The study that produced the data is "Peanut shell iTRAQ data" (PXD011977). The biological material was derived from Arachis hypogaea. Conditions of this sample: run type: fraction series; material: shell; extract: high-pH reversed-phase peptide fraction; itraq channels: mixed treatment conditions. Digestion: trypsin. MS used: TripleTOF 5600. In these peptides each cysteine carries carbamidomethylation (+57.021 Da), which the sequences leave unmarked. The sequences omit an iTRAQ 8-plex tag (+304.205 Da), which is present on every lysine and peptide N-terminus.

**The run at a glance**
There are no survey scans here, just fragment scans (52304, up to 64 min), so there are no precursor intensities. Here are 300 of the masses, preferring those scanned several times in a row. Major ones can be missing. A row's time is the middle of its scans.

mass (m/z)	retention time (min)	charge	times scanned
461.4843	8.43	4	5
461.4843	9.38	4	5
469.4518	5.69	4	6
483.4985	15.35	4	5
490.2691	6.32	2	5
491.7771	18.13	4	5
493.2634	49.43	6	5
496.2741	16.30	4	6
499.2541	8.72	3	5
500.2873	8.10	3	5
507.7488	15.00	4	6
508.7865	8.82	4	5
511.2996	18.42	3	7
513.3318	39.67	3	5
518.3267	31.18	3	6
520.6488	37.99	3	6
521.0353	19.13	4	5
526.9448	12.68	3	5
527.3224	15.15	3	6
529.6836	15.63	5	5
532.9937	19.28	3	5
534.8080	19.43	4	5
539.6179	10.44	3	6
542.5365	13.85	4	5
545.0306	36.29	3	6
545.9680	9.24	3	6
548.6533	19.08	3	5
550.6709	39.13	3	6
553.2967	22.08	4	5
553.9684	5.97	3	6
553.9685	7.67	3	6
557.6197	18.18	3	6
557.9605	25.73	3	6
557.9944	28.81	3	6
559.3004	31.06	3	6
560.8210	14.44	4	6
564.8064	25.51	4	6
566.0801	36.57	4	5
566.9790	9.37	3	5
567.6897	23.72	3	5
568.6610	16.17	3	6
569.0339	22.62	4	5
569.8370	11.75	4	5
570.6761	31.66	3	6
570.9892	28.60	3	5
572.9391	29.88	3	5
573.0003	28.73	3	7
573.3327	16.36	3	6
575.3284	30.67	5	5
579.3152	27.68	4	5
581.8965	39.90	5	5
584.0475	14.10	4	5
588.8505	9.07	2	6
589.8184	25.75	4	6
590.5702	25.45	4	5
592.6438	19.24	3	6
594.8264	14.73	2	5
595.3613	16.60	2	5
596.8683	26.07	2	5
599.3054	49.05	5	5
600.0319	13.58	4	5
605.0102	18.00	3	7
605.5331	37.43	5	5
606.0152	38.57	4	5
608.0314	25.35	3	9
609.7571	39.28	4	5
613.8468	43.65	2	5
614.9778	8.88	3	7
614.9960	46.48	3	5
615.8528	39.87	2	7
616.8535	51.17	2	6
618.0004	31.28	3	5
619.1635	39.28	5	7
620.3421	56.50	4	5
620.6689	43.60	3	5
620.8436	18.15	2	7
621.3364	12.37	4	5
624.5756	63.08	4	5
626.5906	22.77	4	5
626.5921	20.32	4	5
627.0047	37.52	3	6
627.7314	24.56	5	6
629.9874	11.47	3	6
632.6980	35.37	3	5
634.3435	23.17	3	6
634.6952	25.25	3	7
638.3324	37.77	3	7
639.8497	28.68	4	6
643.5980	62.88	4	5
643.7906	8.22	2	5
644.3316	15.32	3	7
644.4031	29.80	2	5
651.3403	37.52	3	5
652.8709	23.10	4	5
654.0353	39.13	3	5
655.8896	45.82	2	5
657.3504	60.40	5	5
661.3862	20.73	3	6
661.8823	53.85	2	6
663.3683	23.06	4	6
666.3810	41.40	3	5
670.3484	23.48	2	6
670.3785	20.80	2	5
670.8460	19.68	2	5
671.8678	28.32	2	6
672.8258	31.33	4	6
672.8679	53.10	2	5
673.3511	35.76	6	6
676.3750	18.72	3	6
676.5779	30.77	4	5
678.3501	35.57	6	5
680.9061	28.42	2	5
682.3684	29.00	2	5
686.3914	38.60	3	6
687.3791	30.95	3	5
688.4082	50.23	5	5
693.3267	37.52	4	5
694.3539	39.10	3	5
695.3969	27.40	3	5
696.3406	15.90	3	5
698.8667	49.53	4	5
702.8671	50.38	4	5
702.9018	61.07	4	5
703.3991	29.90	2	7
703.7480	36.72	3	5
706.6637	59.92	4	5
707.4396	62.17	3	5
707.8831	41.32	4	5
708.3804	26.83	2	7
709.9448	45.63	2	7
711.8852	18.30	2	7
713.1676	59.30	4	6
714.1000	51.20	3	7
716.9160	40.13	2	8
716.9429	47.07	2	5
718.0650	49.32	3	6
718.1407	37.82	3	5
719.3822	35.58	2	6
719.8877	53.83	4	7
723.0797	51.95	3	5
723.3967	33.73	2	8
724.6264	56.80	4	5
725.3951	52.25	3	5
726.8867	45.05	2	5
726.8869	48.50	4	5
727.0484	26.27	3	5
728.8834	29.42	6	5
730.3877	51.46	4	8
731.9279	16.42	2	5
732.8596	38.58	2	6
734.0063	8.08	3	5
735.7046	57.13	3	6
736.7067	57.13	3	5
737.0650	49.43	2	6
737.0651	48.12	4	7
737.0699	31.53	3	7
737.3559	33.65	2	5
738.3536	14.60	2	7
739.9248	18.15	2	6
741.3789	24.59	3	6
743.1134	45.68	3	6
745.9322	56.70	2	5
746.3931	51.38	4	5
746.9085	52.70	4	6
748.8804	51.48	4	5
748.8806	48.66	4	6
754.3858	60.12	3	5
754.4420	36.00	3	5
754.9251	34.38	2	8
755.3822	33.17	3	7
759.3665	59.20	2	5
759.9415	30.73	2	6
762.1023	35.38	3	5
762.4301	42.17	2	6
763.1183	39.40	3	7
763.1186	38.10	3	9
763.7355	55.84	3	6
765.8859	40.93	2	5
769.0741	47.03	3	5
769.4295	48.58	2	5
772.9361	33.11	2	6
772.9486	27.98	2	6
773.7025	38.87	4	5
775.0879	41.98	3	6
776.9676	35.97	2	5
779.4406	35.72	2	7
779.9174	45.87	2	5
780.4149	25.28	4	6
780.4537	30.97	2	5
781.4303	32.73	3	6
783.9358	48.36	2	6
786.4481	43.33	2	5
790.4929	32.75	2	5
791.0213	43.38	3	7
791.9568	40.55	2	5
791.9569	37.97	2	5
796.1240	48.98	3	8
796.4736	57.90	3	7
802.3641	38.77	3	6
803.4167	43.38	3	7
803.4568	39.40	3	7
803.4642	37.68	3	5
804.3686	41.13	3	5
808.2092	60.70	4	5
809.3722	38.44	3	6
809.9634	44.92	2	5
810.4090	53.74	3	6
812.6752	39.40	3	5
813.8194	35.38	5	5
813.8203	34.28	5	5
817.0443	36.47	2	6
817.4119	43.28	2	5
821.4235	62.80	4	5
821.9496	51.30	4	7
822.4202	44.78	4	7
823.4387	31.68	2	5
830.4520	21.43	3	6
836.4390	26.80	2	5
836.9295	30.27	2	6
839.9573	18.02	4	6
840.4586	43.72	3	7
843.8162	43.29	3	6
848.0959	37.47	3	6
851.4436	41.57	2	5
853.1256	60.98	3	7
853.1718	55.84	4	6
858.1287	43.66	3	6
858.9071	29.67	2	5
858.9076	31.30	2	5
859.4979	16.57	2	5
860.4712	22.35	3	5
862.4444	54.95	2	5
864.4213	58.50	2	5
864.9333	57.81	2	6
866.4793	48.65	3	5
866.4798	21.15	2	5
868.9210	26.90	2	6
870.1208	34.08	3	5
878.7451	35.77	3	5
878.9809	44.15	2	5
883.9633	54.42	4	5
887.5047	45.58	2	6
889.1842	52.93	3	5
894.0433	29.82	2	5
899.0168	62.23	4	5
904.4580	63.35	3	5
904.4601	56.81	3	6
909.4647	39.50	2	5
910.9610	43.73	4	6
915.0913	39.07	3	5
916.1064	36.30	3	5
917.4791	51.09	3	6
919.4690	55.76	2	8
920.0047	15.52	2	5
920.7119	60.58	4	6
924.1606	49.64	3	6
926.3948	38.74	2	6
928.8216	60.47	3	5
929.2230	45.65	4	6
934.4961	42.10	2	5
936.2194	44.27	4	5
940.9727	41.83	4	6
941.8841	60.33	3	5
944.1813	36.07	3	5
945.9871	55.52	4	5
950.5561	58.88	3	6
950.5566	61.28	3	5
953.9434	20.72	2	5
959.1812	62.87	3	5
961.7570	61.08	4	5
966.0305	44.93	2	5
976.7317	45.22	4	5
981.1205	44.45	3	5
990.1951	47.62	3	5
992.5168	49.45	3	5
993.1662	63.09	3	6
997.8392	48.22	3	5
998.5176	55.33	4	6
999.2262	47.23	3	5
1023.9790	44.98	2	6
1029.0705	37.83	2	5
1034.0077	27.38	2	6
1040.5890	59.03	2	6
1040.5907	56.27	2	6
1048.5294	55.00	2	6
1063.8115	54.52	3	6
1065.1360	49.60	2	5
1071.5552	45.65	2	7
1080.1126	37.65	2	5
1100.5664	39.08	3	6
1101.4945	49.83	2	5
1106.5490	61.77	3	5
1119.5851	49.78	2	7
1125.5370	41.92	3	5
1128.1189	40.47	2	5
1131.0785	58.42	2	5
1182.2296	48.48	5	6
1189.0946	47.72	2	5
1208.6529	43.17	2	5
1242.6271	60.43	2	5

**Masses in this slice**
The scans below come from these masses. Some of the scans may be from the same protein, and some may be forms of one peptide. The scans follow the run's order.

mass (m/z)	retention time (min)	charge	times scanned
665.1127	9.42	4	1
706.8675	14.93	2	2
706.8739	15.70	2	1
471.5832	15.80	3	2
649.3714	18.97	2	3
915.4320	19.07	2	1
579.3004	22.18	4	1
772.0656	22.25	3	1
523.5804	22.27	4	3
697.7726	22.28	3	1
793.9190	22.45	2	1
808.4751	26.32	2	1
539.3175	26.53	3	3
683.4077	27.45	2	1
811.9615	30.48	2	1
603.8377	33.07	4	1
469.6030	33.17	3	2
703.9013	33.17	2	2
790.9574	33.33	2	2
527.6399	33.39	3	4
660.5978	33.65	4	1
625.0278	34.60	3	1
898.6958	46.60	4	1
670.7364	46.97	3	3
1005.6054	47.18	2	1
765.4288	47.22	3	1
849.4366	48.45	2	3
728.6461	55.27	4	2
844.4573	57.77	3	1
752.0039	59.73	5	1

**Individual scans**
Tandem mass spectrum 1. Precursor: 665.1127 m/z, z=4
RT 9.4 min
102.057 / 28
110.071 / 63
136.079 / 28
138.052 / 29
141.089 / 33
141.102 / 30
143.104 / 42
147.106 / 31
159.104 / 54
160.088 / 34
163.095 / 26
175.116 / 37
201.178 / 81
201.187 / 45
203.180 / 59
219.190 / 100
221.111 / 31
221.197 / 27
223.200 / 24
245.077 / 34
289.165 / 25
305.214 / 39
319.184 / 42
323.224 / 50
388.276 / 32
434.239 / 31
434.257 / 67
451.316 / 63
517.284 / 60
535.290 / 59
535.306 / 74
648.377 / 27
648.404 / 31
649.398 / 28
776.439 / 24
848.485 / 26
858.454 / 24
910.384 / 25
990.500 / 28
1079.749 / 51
Rank 1: ETLQADGDADEEPVKK 90%
From: Nop domain-containing protein (Ahy_B03g068066, A0A445A8J7)
Ion assignments:
305.214  whole tag
434.257  b1
451.316  y1
517.284  b2-H2O
535.306  b2
648.377  b3
776.439  b4
848.485  y10^2
1079.749  y4

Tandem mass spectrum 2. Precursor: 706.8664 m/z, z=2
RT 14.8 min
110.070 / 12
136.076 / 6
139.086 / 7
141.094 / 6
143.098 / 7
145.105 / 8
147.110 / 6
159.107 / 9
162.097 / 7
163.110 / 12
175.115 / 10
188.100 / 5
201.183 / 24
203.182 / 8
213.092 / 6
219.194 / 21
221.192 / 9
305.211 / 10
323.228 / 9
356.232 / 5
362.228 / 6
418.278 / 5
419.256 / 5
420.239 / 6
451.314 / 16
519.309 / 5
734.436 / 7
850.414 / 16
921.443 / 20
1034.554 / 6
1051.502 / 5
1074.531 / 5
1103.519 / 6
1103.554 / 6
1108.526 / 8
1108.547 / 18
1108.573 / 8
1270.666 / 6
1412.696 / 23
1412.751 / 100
Rank 1: unknown

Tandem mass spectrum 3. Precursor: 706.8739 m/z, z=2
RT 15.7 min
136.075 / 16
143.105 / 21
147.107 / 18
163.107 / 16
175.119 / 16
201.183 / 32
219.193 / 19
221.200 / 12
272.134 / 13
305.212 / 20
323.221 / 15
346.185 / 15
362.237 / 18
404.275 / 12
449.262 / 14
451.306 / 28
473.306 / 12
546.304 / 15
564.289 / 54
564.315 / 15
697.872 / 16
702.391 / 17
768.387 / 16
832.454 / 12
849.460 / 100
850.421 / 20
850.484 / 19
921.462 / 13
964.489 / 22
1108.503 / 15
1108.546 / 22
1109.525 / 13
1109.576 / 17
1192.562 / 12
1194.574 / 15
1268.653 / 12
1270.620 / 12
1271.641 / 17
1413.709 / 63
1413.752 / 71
Rank 1: GSN[+0.9840]FGVSIGNR 99%
From: 3-cyanoalanine hydratase (Ahy_B03g066445, A0A445A437)
Ion assignments:
175.119  y1
272.134  y2-NH3
305.212  whole tag
346.185  y3
362.237  b1
449.262  b2
546.304  y5
564.289  b3
697.872  precursor-H2O^2
702.391  y7
768.387  b5
849.460  y8
850.421  b6-NH3
964.489  y9

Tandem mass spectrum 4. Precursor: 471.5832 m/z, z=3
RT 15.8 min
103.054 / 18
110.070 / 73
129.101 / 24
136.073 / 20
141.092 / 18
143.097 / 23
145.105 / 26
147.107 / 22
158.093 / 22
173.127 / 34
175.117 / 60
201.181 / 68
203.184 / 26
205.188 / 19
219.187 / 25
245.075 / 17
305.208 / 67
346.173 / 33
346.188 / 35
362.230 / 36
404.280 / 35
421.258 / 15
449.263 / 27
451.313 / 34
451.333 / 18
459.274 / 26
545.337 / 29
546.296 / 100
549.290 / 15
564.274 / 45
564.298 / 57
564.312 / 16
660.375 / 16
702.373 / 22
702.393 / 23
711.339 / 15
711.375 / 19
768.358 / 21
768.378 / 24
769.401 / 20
Same neutral mass as scan 3, in a different charge state and at about the same time. The peaks in common include that scan's b1, b2, b3, b5, y1, y3, y5 and y7.
Rank 1: GSN[+0.9840]FGVSIGNR 99%
From: 3-cyanoalanine hydratase (Ahy_B03g066445, A0A445A437)
Ion assignments:
158.093  y1-NH3
175.117  y1
346.188  y3
362.230  b1
449.263  b2
459.274  y4
546.296  y5
564.298  b3
702.393  y7
711.375  b4
768.378  b5

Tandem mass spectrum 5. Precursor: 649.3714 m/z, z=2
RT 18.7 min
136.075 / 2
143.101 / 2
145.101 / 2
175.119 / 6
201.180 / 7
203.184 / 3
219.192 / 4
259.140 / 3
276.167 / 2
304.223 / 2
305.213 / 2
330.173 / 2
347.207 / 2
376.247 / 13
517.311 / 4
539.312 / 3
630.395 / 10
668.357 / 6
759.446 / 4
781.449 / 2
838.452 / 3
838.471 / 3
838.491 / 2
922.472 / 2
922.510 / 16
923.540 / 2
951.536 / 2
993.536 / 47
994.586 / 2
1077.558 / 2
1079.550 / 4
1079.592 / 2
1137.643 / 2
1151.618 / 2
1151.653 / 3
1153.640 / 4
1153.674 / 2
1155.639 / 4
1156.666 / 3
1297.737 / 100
Rank 1: AYELGLATR 99%
From: Malic enzyme (Ahy_A05g023259, A0A445D2W2)
Ion assignments:
136.075  immonium Y
175.119  y1
259.140  y2-NH3
276.167  y2
305.213  whole tag
330.173  y3-NH3
347.207  y3
376.247  b1
517.311  y5
539.312  b2
630.395  y6
668.357  b3
759.446  y7
781.449  b4
838.452  b5
922.510  y8
951.536  b6
1297.737  precursor

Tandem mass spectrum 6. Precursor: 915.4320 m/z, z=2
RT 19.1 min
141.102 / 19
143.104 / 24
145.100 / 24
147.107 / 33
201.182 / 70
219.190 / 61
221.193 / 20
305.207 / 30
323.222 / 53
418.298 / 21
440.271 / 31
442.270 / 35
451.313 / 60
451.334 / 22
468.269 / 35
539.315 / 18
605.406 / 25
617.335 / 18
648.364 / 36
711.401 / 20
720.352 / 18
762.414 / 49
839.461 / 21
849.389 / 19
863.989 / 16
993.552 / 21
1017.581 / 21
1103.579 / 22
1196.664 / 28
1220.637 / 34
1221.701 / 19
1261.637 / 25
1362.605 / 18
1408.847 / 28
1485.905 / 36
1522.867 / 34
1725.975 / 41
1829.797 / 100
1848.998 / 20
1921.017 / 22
Rank 1: YAESCMYSPVYR 60%
From: a variant or close relative of Malic enzyme (Ahy_A05g023259, A0A445D2W2), if the peptide is right
Ion assignments:
468.269  b1
539.315  b2
1362.605  y11

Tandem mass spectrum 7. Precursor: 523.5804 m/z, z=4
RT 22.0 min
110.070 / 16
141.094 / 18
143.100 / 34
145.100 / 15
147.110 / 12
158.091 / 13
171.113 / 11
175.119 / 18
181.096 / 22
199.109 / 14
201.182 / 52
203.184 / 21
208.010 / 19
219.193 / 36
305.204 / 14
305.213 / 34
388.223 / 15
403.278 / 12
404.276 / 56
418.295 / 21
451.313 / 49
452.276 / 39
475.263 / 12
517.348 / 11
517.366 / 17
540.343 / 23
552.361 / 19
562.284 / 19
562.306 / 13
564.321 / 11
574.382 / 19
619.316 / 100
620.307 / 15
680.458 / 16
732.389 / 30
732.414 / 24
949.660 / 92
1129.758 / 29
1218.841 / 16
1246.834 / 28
Rank 1: VIKPTVLIGSSGVGR 99%
From: a variant or close relative of Malic enzyme (Ahy_A05g023259, A0A445D2W2)
Ion assignments:
158.091  y1-NH3
171.113  int(IG)
175.119  y1
305.213  whole tag
388.223  y4
404.276  b1
475.263  y5
517.366  b2
562.284  y6
574.382  b5^2
619.316  y7
680.458  b7^2
732.389  y8
949.660  b3
1129.758  b5-H2O
1246.834  b6

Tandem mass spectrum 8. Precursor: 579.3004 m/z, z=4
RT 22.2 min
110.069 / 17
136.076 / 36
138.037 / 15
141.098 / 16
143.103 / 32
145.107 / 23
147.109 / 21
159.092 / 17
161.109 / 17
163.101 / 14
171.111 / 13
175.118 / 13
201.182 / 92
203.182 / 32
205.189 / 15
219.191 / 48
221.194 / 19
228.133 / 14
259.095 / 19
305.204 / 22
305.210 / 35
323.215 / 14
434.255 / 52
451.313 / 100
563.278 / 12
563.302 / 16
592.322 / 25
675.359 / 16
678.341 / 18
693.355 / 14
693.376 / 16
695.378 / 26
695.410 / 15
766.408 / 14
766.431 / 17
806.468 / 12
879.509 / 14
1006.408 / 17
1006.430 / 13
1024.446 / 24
Rank 1: EEDGSDSLAVQLADEK 90%
From: Diphosphomevalonate decarboxylase (DS421_19g670930, A0A6B9VGZ8)
Ion assignments:
305.210  whole tag
434.255  b1
451.313  y1
563.302  b2
695.378  y3
766.431  y4
879.509  y5
1006.430  b7-H2O
1024.446  b7

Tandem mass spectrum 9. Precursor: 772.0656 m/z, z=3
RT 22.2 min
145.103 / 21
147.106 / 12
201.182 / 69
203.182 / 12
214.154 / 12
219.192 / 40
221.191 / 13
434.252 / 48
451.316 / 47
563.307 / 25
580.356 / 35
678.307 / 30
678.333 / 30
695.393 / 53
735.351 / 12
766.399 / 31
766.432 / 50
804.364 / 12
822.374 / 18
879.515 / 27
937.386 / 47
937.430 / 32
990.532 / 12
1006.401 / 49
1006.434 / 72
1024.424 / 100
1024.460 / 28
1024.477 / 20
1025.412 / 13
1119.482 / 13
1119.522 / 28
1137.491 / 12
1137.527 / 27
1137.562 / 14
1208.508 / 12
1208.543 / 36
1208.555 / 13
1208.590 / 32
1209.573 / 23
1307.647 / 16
The same neutral mass as scan 8, in a different charge state and at about the same time. The peaks in common include scan 8's b1, b2, b7, y1, y3, y4 and y5.
Rank 1: EEDGSDSLAVQLADEK 99%
From: Diphosphomevalonate decarboxylase (DS421_19g670930, A0A6B9VGZ8)
Ion assignments:
434.252  b1
451.316  y1
563.307  b2
580.356  y2
678.333  b3
695.393  y3
735.351  b4
766.399  precursor-NH3^3
766.432  y4
804.364  b5-H2O
822.374  b5
879.515  y5
990.532  y6-NH3
1006.434  b7-H2O
1024.424  b7
1119.522  b8-H2O
1137.527  b8
1208.555  b9
1307.647  b10

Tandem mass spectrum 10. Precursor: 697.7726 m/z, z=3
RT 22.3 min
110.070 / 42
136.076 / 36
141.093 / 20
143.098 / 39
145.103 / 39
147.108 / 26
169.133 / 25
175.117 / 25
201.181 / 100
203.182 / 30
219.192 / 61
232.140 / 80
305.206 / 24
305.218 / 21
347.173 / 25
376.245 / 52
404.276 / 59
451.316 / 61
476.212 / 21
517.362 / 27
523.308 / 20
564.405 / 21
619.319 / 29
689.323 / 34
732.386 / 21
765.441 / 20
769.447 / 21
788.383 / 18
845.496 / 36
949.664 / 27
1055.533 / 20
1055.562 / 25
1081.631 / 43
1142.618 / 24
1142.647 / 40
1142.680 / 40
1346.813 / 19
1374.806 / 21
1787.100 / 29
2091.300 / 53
Same neutral mass as scan 7, at another charge and at about the same time. Shared peaks include that scan's b1, b2, b3, y1, y7 and y8.
Rank 1: VIKPTVLIGSSGVGR 99%
From: a variant or close relative of Malic enzyme (Ahy_A05g023259, A0A445D2W2)
Ion assignments:
175.117  y1
232.140  y2
404.276  b1
517.362  b2
523.308  y11^2
619.319  y7
732.386  y8
845.496  y9
949.664  b3
1142.647  y12
2091.300  precursor

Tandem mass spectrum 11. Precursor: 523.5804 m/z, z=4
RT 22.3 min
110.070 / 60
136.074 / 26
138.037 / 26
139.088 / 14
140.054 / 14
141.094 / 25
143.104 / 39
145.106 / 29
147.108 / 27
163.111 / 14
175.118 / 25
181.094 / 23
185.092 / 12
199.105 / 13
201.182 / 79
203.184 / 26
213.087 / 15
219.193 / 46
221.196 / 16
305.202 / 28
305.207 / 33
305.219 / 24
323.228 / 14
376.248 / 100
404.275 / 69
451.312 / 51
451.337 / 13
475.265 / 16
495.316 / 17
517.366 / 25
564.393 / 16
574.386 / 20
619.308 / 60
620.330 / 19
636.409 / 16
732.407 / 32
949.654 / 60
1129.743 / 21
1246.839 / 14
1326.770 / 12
Same precursor as scan 7 and at about the same time. Shared peaks include that scan's b1, b2, b3, b5^2, b6, y1, y5 and y7.
Rank 1: VIKPTVLIGSSGVGR 99%
From: a variant or close relative of Malic enzyme (Ahy_A05g023259, A0A445D2W2)
Ion assignments:
175.118  y1
404.275  b1
475.265  y5
517.366  b2
574.386  b5^2
619.308  y7
732.407  y8
949.654  b3
1129.743  b5-H2O
1246.839  b6

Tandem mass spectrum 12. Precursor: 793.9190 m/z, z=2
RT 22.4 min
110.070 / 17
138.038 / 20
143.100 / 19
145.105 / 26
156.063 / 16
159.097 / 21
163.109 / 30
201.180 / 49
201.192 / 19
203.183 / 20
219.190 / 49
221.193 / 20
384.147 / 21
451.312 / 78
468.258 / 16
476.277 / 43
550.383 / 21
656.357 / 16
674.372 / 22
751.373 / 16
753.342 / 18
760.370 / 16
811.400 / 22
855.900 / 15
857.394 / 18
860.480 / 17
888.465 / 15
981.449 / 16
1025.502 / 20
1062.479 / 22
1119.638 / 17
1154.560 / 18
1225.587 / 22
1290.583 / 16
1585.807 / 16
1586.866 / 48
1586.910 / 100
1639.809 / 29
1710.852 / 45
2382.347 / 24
Rank 1: unknown

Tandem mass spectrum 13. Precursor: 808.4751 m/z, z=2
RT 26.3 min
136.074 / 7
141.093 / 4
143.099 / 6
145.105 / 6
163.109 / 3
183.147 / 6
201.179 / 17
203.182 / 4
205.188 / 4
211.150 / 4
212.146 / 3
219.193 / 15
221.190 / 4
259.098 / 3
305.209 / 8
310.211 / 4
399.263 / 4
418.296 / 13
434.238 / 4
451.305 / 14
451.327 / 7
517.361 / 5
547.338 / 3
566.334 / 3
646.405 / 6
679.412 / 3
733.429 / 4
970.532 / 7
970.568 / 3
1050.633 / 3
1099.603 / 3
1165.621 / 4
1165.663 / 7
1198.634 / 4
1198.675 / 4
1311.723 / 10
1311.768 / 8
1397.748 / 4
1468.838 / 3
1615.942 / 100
Rank 1: LVEGSFLDK 90%
From: Ubiquitin carboxyl-terminal hydrolase (Ahy_Scaffold1g107082, A0A444WUD8)
Ion assignments:
418.296  b1
451.327  y1
517.361  b2
646.405  b3
970.568  y6
1050.633  b7
1099.603  y7
1165.621  b8
1198.675  y8

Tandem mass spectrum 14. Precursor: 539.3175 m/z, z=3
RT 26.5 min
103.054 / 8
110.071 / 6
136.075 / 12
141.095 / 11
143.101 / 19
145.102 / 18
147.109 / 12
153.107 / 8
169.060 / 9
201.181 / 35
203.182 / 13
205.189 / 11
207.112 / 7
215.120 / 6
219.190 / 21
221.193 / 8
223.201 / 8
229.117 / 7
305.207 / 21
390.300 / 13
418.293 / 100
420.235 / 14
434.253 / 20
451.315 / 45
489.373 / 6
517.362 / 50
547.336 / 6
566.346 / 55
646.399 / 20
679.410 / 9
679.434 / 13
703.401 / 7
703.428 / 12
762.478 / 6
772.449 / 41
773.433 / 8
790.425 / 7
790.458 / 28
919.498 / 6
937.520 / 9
The same neutral mass as scan 13, in a different charge state and at about the same time. The peaks in common include that scan's b1, b2, b3 and y1.
Rank 1: LVEGSFLDK 99%
From: Ubiquitin carboxyl-terminal hydrolase (Ahy_Scaffold1g107082, A0A444WUD8)
Ion assignments:
229.117  int(VE)
390.300  a1
418.293  b1
451.315  y1
489.373  a2
517.362  b2
566.346  y2
646.399  b3
679.434  y3
703.428  b4
772.449  b5-H2O
790.458  b5
919.498  b6-H2O
937.520  b6

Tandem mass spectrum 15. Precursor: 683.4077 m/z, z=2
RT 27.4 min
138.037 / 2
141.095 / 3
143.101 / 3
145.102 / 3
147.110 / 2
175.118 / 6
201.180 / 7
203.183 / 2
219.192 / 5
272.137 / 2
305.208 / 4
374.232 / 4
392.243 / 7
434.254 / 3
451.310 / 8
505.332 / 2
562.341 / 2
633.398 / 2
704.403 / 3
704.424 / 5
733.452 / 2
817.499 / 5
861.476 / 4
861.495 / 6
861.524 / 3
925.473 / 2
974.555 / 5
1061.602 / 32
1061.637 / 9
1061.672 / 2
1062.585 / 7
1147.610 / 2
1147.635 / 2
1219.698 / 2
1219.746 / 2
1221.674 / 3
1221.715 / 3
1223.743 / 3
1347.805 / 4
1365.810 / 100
Rank 1: SLGAAIIFNR 90%
From: PA domain-containing protein (Ahy_A05g024634, A0A445D6A2)
Ion assignments:
175.118  y1
272.137  y2-NH3
392.243  b1
505.332  b2
562.341  b3
633.398  b4
704.424  b5
817.499  b6
861.495  y8
1365.810  precursor

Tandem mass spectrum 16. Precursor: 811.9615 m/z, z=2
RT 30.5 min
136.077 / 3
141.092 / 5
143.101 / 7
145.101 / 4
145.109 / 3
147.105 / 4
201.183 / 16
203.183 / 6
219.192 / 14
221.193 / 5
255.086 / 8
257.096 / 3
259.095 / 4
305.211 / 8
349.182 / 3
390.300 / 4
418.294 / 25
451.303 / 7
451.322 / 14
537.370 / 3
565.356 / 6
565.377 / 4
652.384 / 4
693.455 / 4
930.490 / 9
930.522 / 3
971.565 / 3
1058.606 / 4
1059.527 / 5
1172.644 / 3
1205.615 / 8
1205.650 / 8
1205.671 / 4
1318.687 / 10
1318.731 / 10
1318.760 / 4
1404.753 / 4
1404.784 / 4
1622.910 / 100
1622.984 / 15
Rank 1: IFSYDELK 99%
From: HP domain-containing protein (Ahy_A03g015563, A0A445E0T2)
Ion assignments:
136.077  immonium Y
305.211  whole tag
390.300  a1
418.294  b1
451.322  y1
537.370  a2
565.356  b2
693.455  y3
930.490  b5
1059.527  b6
1205.650  y7

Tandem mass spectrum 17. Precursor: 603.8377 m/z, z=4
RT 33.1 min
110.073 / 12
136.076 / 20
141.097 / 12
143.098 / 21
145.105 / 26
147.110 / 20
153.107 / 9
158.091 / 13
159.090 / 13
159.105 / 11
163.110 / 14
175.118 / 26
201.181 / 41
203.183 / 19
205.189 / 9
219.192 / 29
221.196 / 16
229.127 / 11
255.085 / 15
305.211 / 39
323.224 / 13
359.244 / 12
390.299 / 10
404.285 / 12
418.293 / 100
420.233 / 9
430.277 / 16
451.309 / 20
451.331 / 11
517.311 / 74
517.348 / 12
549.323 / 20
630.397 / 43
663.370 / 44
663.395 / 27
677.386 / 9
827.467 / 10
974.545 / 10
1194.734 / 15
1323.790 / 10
Rank 1: LMNVKEDESQLSAIAR 99%
From: Diphosphomevalonate decarboxylase (DS421_19g670930, A0A6B9VGZ8)
Ion assignments:
158.091  y1-NH3
175.118  y1
229.127  y2-NH3
305.211  whole tag
359.244  y3
390.299  a1
418.293  b1
430.277  y4
517.311  y5
630.397  y6
663.370  b3
827.467  y8-H2O
974.545  y9
1194.734  b5
1323.790  b6

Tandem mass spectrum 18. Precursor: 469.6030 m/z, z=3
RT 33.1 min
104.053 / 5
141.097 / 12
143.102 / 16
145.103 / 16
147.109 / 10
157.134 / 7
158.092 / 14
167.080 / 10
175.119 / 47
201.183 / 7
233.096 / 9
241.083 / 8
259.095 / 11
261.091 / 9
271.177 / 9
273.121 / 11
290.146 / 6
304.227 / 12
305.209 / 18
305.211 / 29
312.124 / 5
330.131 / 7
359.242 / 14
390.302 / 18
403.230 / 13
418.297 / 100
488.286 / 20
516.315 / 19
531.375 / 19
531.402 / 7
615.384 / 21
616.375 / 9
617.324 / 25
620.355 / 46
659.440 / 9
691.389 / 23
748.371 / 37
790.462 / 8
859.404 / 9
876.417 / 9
Rank 1: ILQMEEAIR 99%
From: Diphosphomevalonate decarboxylase (DS421_19g670930, A0A6B9VGZ8)
Ion assignments:
104.053  immonium M
158.092  y1-NH3
175.119  y1
233.096  int(ME-CO)
241.083  int(EE-H2O)
259.095  int(EE)
261.091  int(ME)
271.177  y2-NH3
305.211  whole tag
330.131  int(EEA)
359.242  y3
390.302  a1
418.297  b1
488.286  y4
531.375  b2
617.324  y5
659.440  b3
748.371  y6
859.404  y7-NH3
876.417  y7
Probable co-eluting peptide: ISDAVVLIDR (3+, m/z 468.95): y2 290.146, y3 403.230, y4 516.315, y5 615.384, b3 620.355, b4 691.389, b5 790.462

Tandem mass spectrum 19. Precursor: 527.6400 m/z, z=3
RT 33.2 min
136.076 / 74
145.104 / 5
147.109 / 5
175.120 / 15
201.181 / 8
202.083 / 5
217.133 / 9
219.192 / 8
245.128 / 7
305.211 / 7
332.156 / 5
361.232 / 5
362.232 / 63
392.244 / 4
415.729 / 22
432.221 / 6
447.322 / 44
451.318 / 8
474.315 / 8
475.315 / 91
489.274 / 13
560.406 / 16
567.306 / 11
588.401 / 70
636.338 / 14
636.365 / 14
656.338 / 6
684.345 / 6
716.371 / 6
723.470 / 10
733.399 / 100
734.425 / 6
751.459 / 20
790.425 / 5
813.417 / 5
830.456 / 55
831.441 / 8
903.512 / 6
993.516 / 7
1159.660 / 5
Rank 1: GLIYPPFSNIR 99%
From: Malic enzyme (Ahy_A05g023259, A0A445D2W2)
Ion assignments:
136.076  immonium Y
175.120  y1
202.083  int(SN)
217.133  int(PF-CO)
245.128  int(PF)
305.211  whole tag
362.232  b1
415.729  y7^2
447.322  a2
475.315  b2
489.274  y4
560.406  a3
588.401  b3
636.338  y5
656.338  int(PPFSNI)
716.371  y6-NH3
723.470  a4
733.399  y6
751.459  b4
813.417  y7-NH3
830.456  y7
993.516  y8

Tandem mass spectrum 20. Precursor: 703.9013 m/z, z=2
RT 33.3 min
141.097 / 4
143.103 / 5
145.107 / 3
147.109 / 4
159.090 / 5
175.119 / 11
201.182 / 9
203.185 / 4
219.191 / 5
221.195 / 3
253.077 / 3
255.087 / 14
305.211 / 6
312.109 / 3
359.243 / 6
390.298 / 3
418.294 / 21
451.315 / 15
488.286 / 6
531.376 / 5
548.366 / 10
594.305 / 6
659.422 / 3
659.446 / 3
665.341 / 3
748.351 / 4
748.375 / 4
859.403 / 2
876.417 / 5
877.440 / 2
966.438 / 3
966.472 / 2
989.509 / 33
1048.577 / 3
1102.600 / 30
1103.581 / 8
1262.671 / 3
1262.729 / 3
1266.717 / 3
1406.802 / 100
The same neutral mass as scan 18, in a different charge state and at about the same time. Shared peaks include that scan's b1, b2, b3, y1, y3, y4, y6 and y7.
Rank 1: ILQMEEAIR 99%
From: Diphosphomevalonate decarboxylase (DS421_19g670930, A0A6B9VGZ8)
Ion assignments:
175.119  y1
359.243  y3
390.298  a1
418.294  b1
488.286  y4
531.376  b2
659.446  b3
748.375  y6
859.403  y7-NH3
876.417  y7
989.509  y8
1048.577  b6
1406.802  precursor

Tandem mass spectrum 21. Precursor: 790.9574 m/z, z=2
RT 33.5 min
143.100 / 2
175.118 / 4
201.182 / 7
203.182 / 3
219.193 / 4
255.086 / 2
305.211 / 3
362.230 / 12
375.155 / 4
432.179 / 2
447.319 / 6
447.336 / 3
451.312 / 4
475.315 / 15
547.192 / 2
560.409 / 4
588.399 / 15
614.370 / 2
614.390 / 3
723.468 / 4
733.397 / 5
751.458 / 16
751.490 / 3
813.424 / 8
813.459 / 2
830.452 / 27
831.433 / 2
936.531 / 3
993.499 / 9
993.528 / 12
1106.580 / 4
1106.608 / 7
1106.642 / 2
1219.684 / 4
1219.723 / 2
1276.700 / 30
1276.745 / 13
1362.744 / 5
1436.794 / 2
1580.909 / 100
The same neutral mass as scan 19, at another charge and at about the same time. Recurring here: scan 19's b1, b2, b3, b4, y1, y6, y7 and y8.
Rank 1: GLIYPPFSNIR 99%
From: Malic enzyme (Ahy_A05g023259, A0A445D2W2)
Ion assignments:
175.118  y1
305.211  whole tag
362.230  b1
447.319  a2
475.315  b2
560.409  a3
588.399  b3
723.468  a4
733.397  y6
751.458  b4
813.424  y7-NH3
830.452  y7
993.528  y8
1106.608  y9
1219.684  y10
1276.700  b9-NH3
1580.909  precursor

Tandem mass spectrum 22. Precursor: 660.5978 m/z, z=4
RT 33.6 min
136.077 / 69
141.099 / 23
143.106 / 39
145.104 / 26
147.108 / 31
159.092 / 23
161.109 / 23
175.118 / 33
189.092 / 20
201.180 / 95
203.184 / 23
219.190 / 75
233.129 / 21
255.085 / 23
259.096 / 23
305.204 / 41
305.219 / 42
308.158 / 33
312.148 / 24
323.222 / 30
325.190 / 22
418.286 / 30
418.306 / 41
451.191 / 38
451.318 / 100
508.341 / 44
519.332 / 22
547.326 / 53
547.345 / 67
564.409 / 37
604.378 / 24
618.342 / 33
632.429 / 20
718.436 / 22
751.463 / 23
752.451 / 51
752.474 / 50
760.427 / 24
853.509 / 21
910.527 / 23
Rank 1: SEESPQVAYTFDAGPNAVLIAR 60%
From: Diphosphomevalonate decarboxylase (DS421_19g670930, A0A6B9VGZ8), if the peptide is right
Ion assignments:
136.077  immonium Y
175.118  y1
853.509  y8

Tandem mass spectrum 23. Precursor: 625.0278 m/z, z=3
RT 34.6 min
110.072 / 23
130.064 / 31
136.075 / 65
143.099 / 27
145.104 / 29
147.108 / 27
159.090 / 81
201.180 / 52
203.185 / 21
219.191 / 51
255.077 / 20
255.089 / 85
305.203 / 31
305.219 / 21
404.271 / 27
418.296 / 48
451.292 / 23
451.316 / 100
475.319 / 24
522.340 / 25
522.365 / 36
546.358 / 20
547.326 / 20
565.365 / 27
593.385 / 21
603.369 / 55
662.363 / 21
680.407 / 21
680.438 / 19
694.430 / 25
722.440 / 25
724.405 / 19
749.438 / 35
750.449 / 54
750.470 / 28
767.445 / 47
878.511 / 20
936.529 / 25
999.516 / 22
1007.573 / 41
Rank 1: GLAGFWAVSSAAK 99%
From: 4-alpha-glucanotransferase (Ahy_B10g104219, A0A444X509)
Ion assignments:
159.090  immonium W
451.316  y1
475.319  b2
522.365  y2
546.358  b3
593.385  y3
603.369  b4
680.438  y4
749.438  y5-H2O
750.449  b5
767.445  y5
936.529  b6
1007.573  b7

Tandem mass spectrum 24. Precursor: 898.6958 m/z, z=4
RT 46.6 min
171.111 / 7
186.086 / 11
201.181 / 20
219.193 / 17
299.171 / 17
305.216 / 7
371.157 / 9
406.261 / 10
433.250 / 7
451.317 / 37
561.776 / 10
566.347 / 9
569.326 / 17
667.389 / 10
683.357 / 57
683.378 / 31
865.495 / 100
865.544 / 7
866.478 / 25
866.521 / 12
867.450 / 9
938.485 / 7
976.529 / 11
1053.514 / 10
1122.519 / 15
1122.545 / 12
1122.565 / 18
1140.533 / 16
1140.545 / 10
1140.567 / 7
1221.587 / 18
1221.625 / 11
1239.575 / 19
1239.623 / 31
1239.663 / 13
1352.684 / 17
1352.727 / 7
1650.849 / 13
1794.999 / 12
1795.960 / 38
Rank 1: TYNPSADSVIGQLASAMDEDTQQPTTDK 99%
From: Nop domain-containing protein (Ahy_B03g068066, A0A445A8J7)
Ion assignments:
171.111  int(IG)
186.086  int(GQ)
299.171  int(IGQ)
371.157  int(PSAD)
406.261  b1
433.250  y5^2
451.317  y1
566.347  y2
569.326  b2
667.389  y3
683.357  b3
865.495  y5
867.450  b5
938.485  b6
976.529  y6-NH3
1053.514  b7
1122.545  b8-H2O
1140.545  b8
1221.587  b9-H2O
1239.623  b9
1352.684  b10
1650.849  b13

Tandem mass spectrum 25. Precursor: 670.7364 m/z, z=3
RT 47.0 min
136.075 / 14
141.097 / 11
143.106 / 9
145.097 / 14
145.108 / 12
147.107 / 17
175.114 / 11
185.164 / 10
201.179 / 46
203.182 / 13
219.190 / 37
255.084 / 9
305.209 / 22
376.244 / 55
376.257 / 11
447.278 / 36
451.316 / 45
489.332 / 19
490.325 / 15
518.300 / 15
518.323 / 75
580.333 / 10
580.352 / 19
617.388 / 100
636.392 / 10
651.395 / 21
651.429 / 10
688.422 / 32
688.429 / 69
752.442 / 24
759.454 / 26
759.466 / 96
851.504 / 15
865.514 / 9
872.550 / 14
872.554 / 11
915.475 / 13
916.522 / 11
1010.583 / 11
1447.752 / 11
Rank 1: AAAVAALSSVLTAEK 99%
From: HP domain-containing protein (Ahy_A03g015563, A0A445E0T2)
Ion assignments:
305.209  whole tag
376.244  b1
451.316  y1
490.325  a3
518.323  b3
580.352  y2
617.388  b4
651.395  y3
688.429  b5
752.442  y4
759.466  b6
865.514  y5
872.550  b7

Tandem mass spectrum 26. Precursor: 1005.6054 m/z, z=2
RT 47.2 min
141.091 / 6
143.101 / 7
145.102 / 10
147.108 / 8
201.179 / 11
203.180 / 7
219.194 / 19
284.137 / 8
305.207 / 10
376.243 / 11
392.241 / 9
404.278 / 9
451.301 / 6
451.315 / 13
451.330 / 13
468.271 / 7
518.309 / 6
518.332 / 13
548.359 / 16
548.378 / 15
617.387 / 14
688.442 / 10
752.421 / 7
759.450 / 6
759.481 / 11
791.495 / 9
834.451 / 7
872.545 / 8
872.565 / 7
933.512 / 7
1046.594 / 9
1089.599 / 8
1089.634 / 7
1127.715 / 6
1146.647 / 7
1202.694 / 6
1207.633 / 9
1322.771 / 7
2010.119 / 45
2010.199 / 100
The same neutral mass as scan 25, at another charge and at about the same time. Recurring here: that scan's b1, b3, b4, b5, b6, b7 and y1.
Rank 1: AAAVAALSSVLTAEK 99%
From: HP domain-containing protein (Ahy_A03g015563, A0A445E0T2)
Ion assignments:
376.243  b1
451.315  y1
518.332  b3
617.387  b4
688.442  b5
759.481  b6
872.545  b7
1046.594  b9
1322.771  y10
2010.199  precursor

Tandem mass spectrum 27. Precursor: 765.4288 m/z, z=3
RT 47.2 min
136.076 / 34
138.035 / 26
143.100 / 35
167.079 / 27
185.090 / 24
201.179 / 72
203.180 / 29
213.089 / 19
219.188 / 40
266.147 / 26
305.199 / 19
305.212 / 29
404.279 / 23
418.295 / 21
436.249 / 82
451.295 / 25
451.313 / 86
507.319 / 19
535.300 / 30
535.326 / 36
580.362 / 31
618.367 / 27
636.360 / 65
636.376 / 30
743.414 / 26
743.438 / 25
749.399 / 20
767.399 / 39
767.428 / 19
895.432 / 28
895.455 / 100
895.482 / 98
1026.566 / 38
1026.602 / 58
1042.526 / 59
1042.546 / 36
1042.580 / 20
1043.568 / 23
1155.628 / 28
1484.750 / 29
Rank 1: MVTMQFILPSVYEK 99%
From: Heme-binding-like protein (Ahy_A02g006935, A0A445EBP2)
Ion assignments:
136.076  immonium Y
167.079  int(PS-H2O)
185.090  int(PS)
305.212  whole tag
436.249  b1
451.313  y1
507.319  a2
535.326  b2
580.362  y2
618.367  b3-H2O
636.376  b3
743.414  y3
749.399  b4-H2O
767.399  b4
895.455  b5
1026.566  y6
1042.546  b6
1155.628  b7

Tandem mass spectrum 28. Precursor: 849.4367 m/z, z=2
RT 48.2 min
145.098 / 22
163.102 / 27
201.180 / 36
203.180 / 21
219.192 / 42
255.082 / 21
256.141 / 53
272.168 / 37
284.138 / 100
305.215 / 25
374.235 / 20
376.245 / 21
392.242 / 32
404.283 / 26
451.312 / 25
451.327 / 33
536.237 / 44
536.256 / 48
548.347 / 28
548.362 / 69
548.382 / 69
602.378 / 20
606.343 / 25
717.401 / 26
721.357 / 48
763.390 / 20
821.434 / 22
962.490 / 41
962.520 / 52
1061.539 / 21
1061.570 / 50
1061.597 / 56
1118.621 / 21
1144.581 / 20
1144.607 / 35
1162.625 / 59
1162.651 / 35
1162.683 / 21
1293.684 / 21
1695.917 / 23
Rank 1: ATEDQLVTPWSF 99%
From: Malic enzyme (Ahy_A05g023259, A0A445D2W2)
Ion assignments:
376.245  b1
536.256  y4
606.343  b3
721.357  b4
962.520  b6
1061.570  b7
1144.607  b8-H2O
1162.625  b8

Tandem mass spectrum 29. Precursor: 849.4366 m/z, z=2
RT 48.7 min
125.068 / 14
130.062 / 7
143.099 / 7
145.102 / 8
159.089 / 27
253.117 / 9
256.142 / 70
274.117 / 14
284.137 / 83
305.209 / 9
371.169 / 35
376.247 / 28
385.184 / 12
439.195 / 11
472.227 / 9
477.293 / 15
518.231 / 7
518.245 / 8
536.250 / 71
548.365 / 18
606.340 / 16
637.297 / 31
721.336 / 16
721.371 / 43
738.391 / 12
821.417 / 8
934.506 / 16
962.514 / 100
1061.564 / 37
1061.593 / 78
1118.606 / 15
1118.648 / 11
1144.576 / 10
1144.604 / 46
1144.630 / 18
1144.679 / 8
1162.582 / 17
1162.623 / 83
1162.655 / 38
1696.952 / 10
The same precursor as scan 28. The peaks in common include scan 28's b1, b3, b4, b6, b7, b8 and y4.
Rank 1: ATEDQLVTPWSF 99%
From: Malic enzyme (Ahy_A05g023259, A0A445D2W2)
Ion assignments:
159.089  immonium W
253.117  y2
256.142  int(PW-CO)
274.117  int(WS)
284.137  int(PW)
371.169  int(PWS)
376.247  b1
385.184  int(TPW)
439.195  y3
477.293  b2
518.245  y4-H2O
536.250  y4
606.340  b3
637.297  y5
721.371  b4
934.506  a6
962.514  b6
1061.564  b7
1144.604  b8-H2O
1162.623  b8

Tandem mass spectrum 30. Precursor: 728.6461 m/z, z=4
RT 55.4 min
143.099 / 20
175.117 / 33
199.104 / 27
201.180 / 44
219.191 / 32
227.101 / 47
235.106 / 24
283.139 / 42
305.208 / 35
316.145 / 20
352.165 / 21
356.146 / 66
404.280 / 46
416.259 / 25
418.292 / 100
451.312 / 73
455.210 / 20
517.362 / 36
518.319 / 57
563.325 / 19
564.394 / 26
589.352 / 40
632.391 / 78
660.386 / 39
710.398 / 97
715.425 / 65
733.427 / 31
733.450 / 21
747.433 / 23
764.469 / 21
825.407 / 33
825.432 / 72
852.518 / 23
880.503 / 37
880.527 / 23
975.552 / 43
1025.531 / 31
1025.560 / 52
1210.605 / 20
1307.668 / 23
Rank 1: VNAASLDFSEILPEEVEAELK 90%
From: Nop domain-containing protein (Ahy_B03g068066, A0A445A8J7)
Ion assignments:
305.208  whole tag
316.145  int(SLD)
404.280  b1
451.312  y1
455.210  int(PEEV)
518.319  b2
564.394  y2
589.352  b3
632.391  a4
660.386  b4
747.433  b5
764.469  y4
975.552  y6-NH3

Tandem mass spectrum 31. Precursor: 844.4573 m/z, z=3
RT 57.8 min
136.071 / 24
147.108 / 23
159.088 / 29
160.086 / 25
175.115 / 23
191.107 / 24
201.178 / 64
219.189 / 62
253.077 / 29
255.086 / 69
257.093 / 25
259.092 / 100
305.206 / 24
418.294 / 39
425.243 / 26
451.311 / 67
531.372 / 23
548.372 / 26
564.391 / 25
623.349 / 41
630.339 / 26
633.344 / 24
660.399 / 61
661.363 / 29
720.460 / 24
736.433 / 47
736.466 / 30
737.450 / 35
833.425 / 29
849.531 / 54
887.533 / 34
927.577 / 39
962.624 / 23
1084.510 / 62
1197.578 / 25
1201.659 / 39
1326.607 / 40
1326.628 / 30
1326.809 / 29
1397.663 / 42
Rank 1: FEN[+0.9840]TSEALEAATLLIDGK 75%
From: Nop domain-containing protein (Ahy_B03g068066, A0A445A8J7), if the peptide is right
Ion assignments:
451.311  y1
736.433  y4
849.531  y5
962.624  y6
1084.510  b7
1197.578  b8
1326.628  b9
1397.663  b10

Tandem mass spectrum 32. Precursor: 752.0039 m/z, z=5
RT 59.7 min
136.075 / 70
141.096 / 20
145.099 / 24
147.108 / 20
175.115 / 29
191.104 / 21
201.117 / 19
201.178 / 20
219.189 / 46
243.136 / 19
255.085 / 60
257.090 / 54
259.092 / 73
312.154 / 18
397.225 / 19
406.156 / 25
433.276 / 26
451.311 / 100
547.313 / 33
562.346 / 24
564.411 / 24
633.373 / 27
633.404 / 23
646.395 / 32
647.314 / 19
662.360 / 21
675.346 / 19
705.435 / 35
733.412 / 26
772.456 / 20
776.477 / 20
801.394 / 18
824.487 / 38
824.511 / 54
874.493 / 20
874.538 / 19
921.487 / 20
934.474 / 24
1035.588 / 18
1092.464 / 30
Rank 1: QNVFEIGQEYINMAASLEGLSPHVPLYK 90%
From: HP domain-containing protein (Ahy_A03g015563, A0A445E0T2)
Ion assignments:
136.075  immonium Y
433.276  b1
451.311  y1
547.313  b2
646.395  b3
772.456  y11^2
824.511  y4
1035.588  b6

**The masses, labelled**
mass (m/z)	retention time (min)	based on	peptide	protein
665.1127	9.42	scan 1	ETLQADGDADEEPVKK	Nop domain-containing protein (A0A445A8J7)
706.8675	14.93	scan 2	unlabelled	-
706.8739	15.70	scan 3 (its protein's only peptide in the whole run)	GSN[+0.9840]FGVSIGNR	3-cyanoalanine hydratase (A0A445A437) (rests on one peptide)
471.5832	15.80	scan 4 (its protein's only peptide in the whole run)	GSN[+0.9840]FGVSIGNR	3-cyanoalanine hydratase (A0A445A437) (rests on one peptide)
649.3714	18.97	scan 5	AYELGLATR	Malic enzyme (A0A445D2W2)
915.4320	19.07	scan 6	YAESCMYSPVYR (uncertain)	a variant or close relative of Malic enzyme (A0A445D2W2), if the peptide is right
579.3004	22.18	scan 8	EEDGSDSLAVQLADEK	Diphosphomevalonate decarboxylase (A0A6B9VGZ8)
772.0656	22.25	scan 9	EEDGSDSLAVQLADEK	Diphosphomevalonate decarboxylase (A0A6B9VGZ8)
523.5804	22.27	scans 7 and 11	VIKPTVLIGSSGVGR	a variant or close relative of Malic enzyme (A0A445D2W2)
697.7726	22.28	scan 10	VIKPTVLIGSSGVGR	a variant or close relative of Malic enzyme (A0A445D2W2)
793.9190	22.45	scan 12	unlabelled	-
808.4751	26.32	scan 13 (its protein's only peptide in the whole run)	LVEGSFLDK	Ubiquitin carboxyl-terminal hydrolase (A0A444WUD8) (rests on one peptide)
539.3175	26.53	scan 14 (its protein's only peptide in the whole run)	LVEGSFLDK	Ubiquitin carboxyl-terminal hydrolase (A0A444WUD8) (rests on one peptide)
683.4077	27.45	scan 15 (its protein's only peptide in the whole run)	SLGAAIIFNR	PA domain-containing protein (A0A445D6A2) (rests on one peptide)
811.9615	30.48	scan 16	IFSYDELK	HP domain-containing protein (A0A445E0T2)
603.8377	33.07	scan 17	LMNVKEDESQLSAIAR	Diphosphomevalonate decarboxylase (A0A6B9VGZ8)
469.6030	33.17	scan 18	ILQMEEAIR	Diphosphomevalonate decarboxylase (A0A6B9VGZ8)
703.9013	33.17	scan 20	ILQMEEAIR	Diphosphomevalonate decarboxylase (A0A6B9VGZ8)
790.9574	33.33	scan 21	GLIYPPFSNIR	Malic enzyme (A0A445D2W2)
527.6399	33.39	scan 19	GLIYPPFSNIR	Malic enzyme (A0A445D2W2)
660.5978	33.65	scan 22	SEESPQVAYTFDAGPNAVLIAR (uncertain)	Diphosphomevalonate decarboxylase (A0A6B9VGZ8), if the peptide is right
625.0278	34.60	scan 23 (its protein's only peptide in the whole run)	GLAGFWAVSSAAK	4-alpha-glucanotransferase (A0A444X509) (rests on one peptide)
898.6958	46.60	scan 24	TYNPSADSVIGQLASAMDEDTQQPTTDK	Nop domain-containing protein (A0A445A8J7)
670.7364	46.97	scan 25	AAAVAALSSVLTAEK	HP domain-containing protein (A0A445E0T2)
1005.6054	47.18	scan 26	AAAVAALSSVLTAEK	HP domain-containing protein (A0A445E0T2)
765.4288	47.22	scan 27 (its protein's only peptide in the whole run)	MVTMQFILPSVYEK	Heme-binding-like protein (A0A445EBP2) (rests on one peptide)
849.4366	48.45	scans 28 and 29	ATEDQLVTPWSF	Malic enzyme (A0A445D2W2)
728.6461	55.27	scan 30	VNAASLDFSEILPEEVEAELK	Nop domain-containing protein (A0A445A8J7)
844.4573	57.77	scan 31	FEN[+0.9840]TSEALEAATLLIDGK (uncertain)	Nop domain-containing protein (A0A445A8J7), if the peptide is right
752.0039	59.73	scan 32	QNVFEIGQEYINMAASLEGLSPHVPLYK	HP domain-containing protein (A0A445E0T2)

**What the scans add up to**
- Scans 1, 24 and 30: 3 peptides of Nop domain-containing protein (Ahy_B03g068066, A0A445A8J7). These scans cover residues 213-233, 434-461 and 484-499 of its 553 residues. Scan 31 may belong here too.
- Scans 5, 7, 10, 11, 19, 21, 28 and 29: 4 peptides of Malic enzyme (Ahy_A05g023259, A0A445D2W2) or of its close relatives. Scan 6 may belong here too.
- Scans 8, 9, 17, 18 and 20: 3 peptides of Diphosphomevalonate decarboxylase (DS421_19g670930, A0A6B9VGZ8). These scans cover residues 145-160, 182-197 and 244-252 of its 420 residues. Scan 22 may belong here too.
- Scans 16, 25, 26 and 32: 3 peptides of HP domain-containing protein (Ahy_A03g015563, A0A445E0T2). These scans cover residues 679-706, 834-848 and 913-920 of its 970 residues.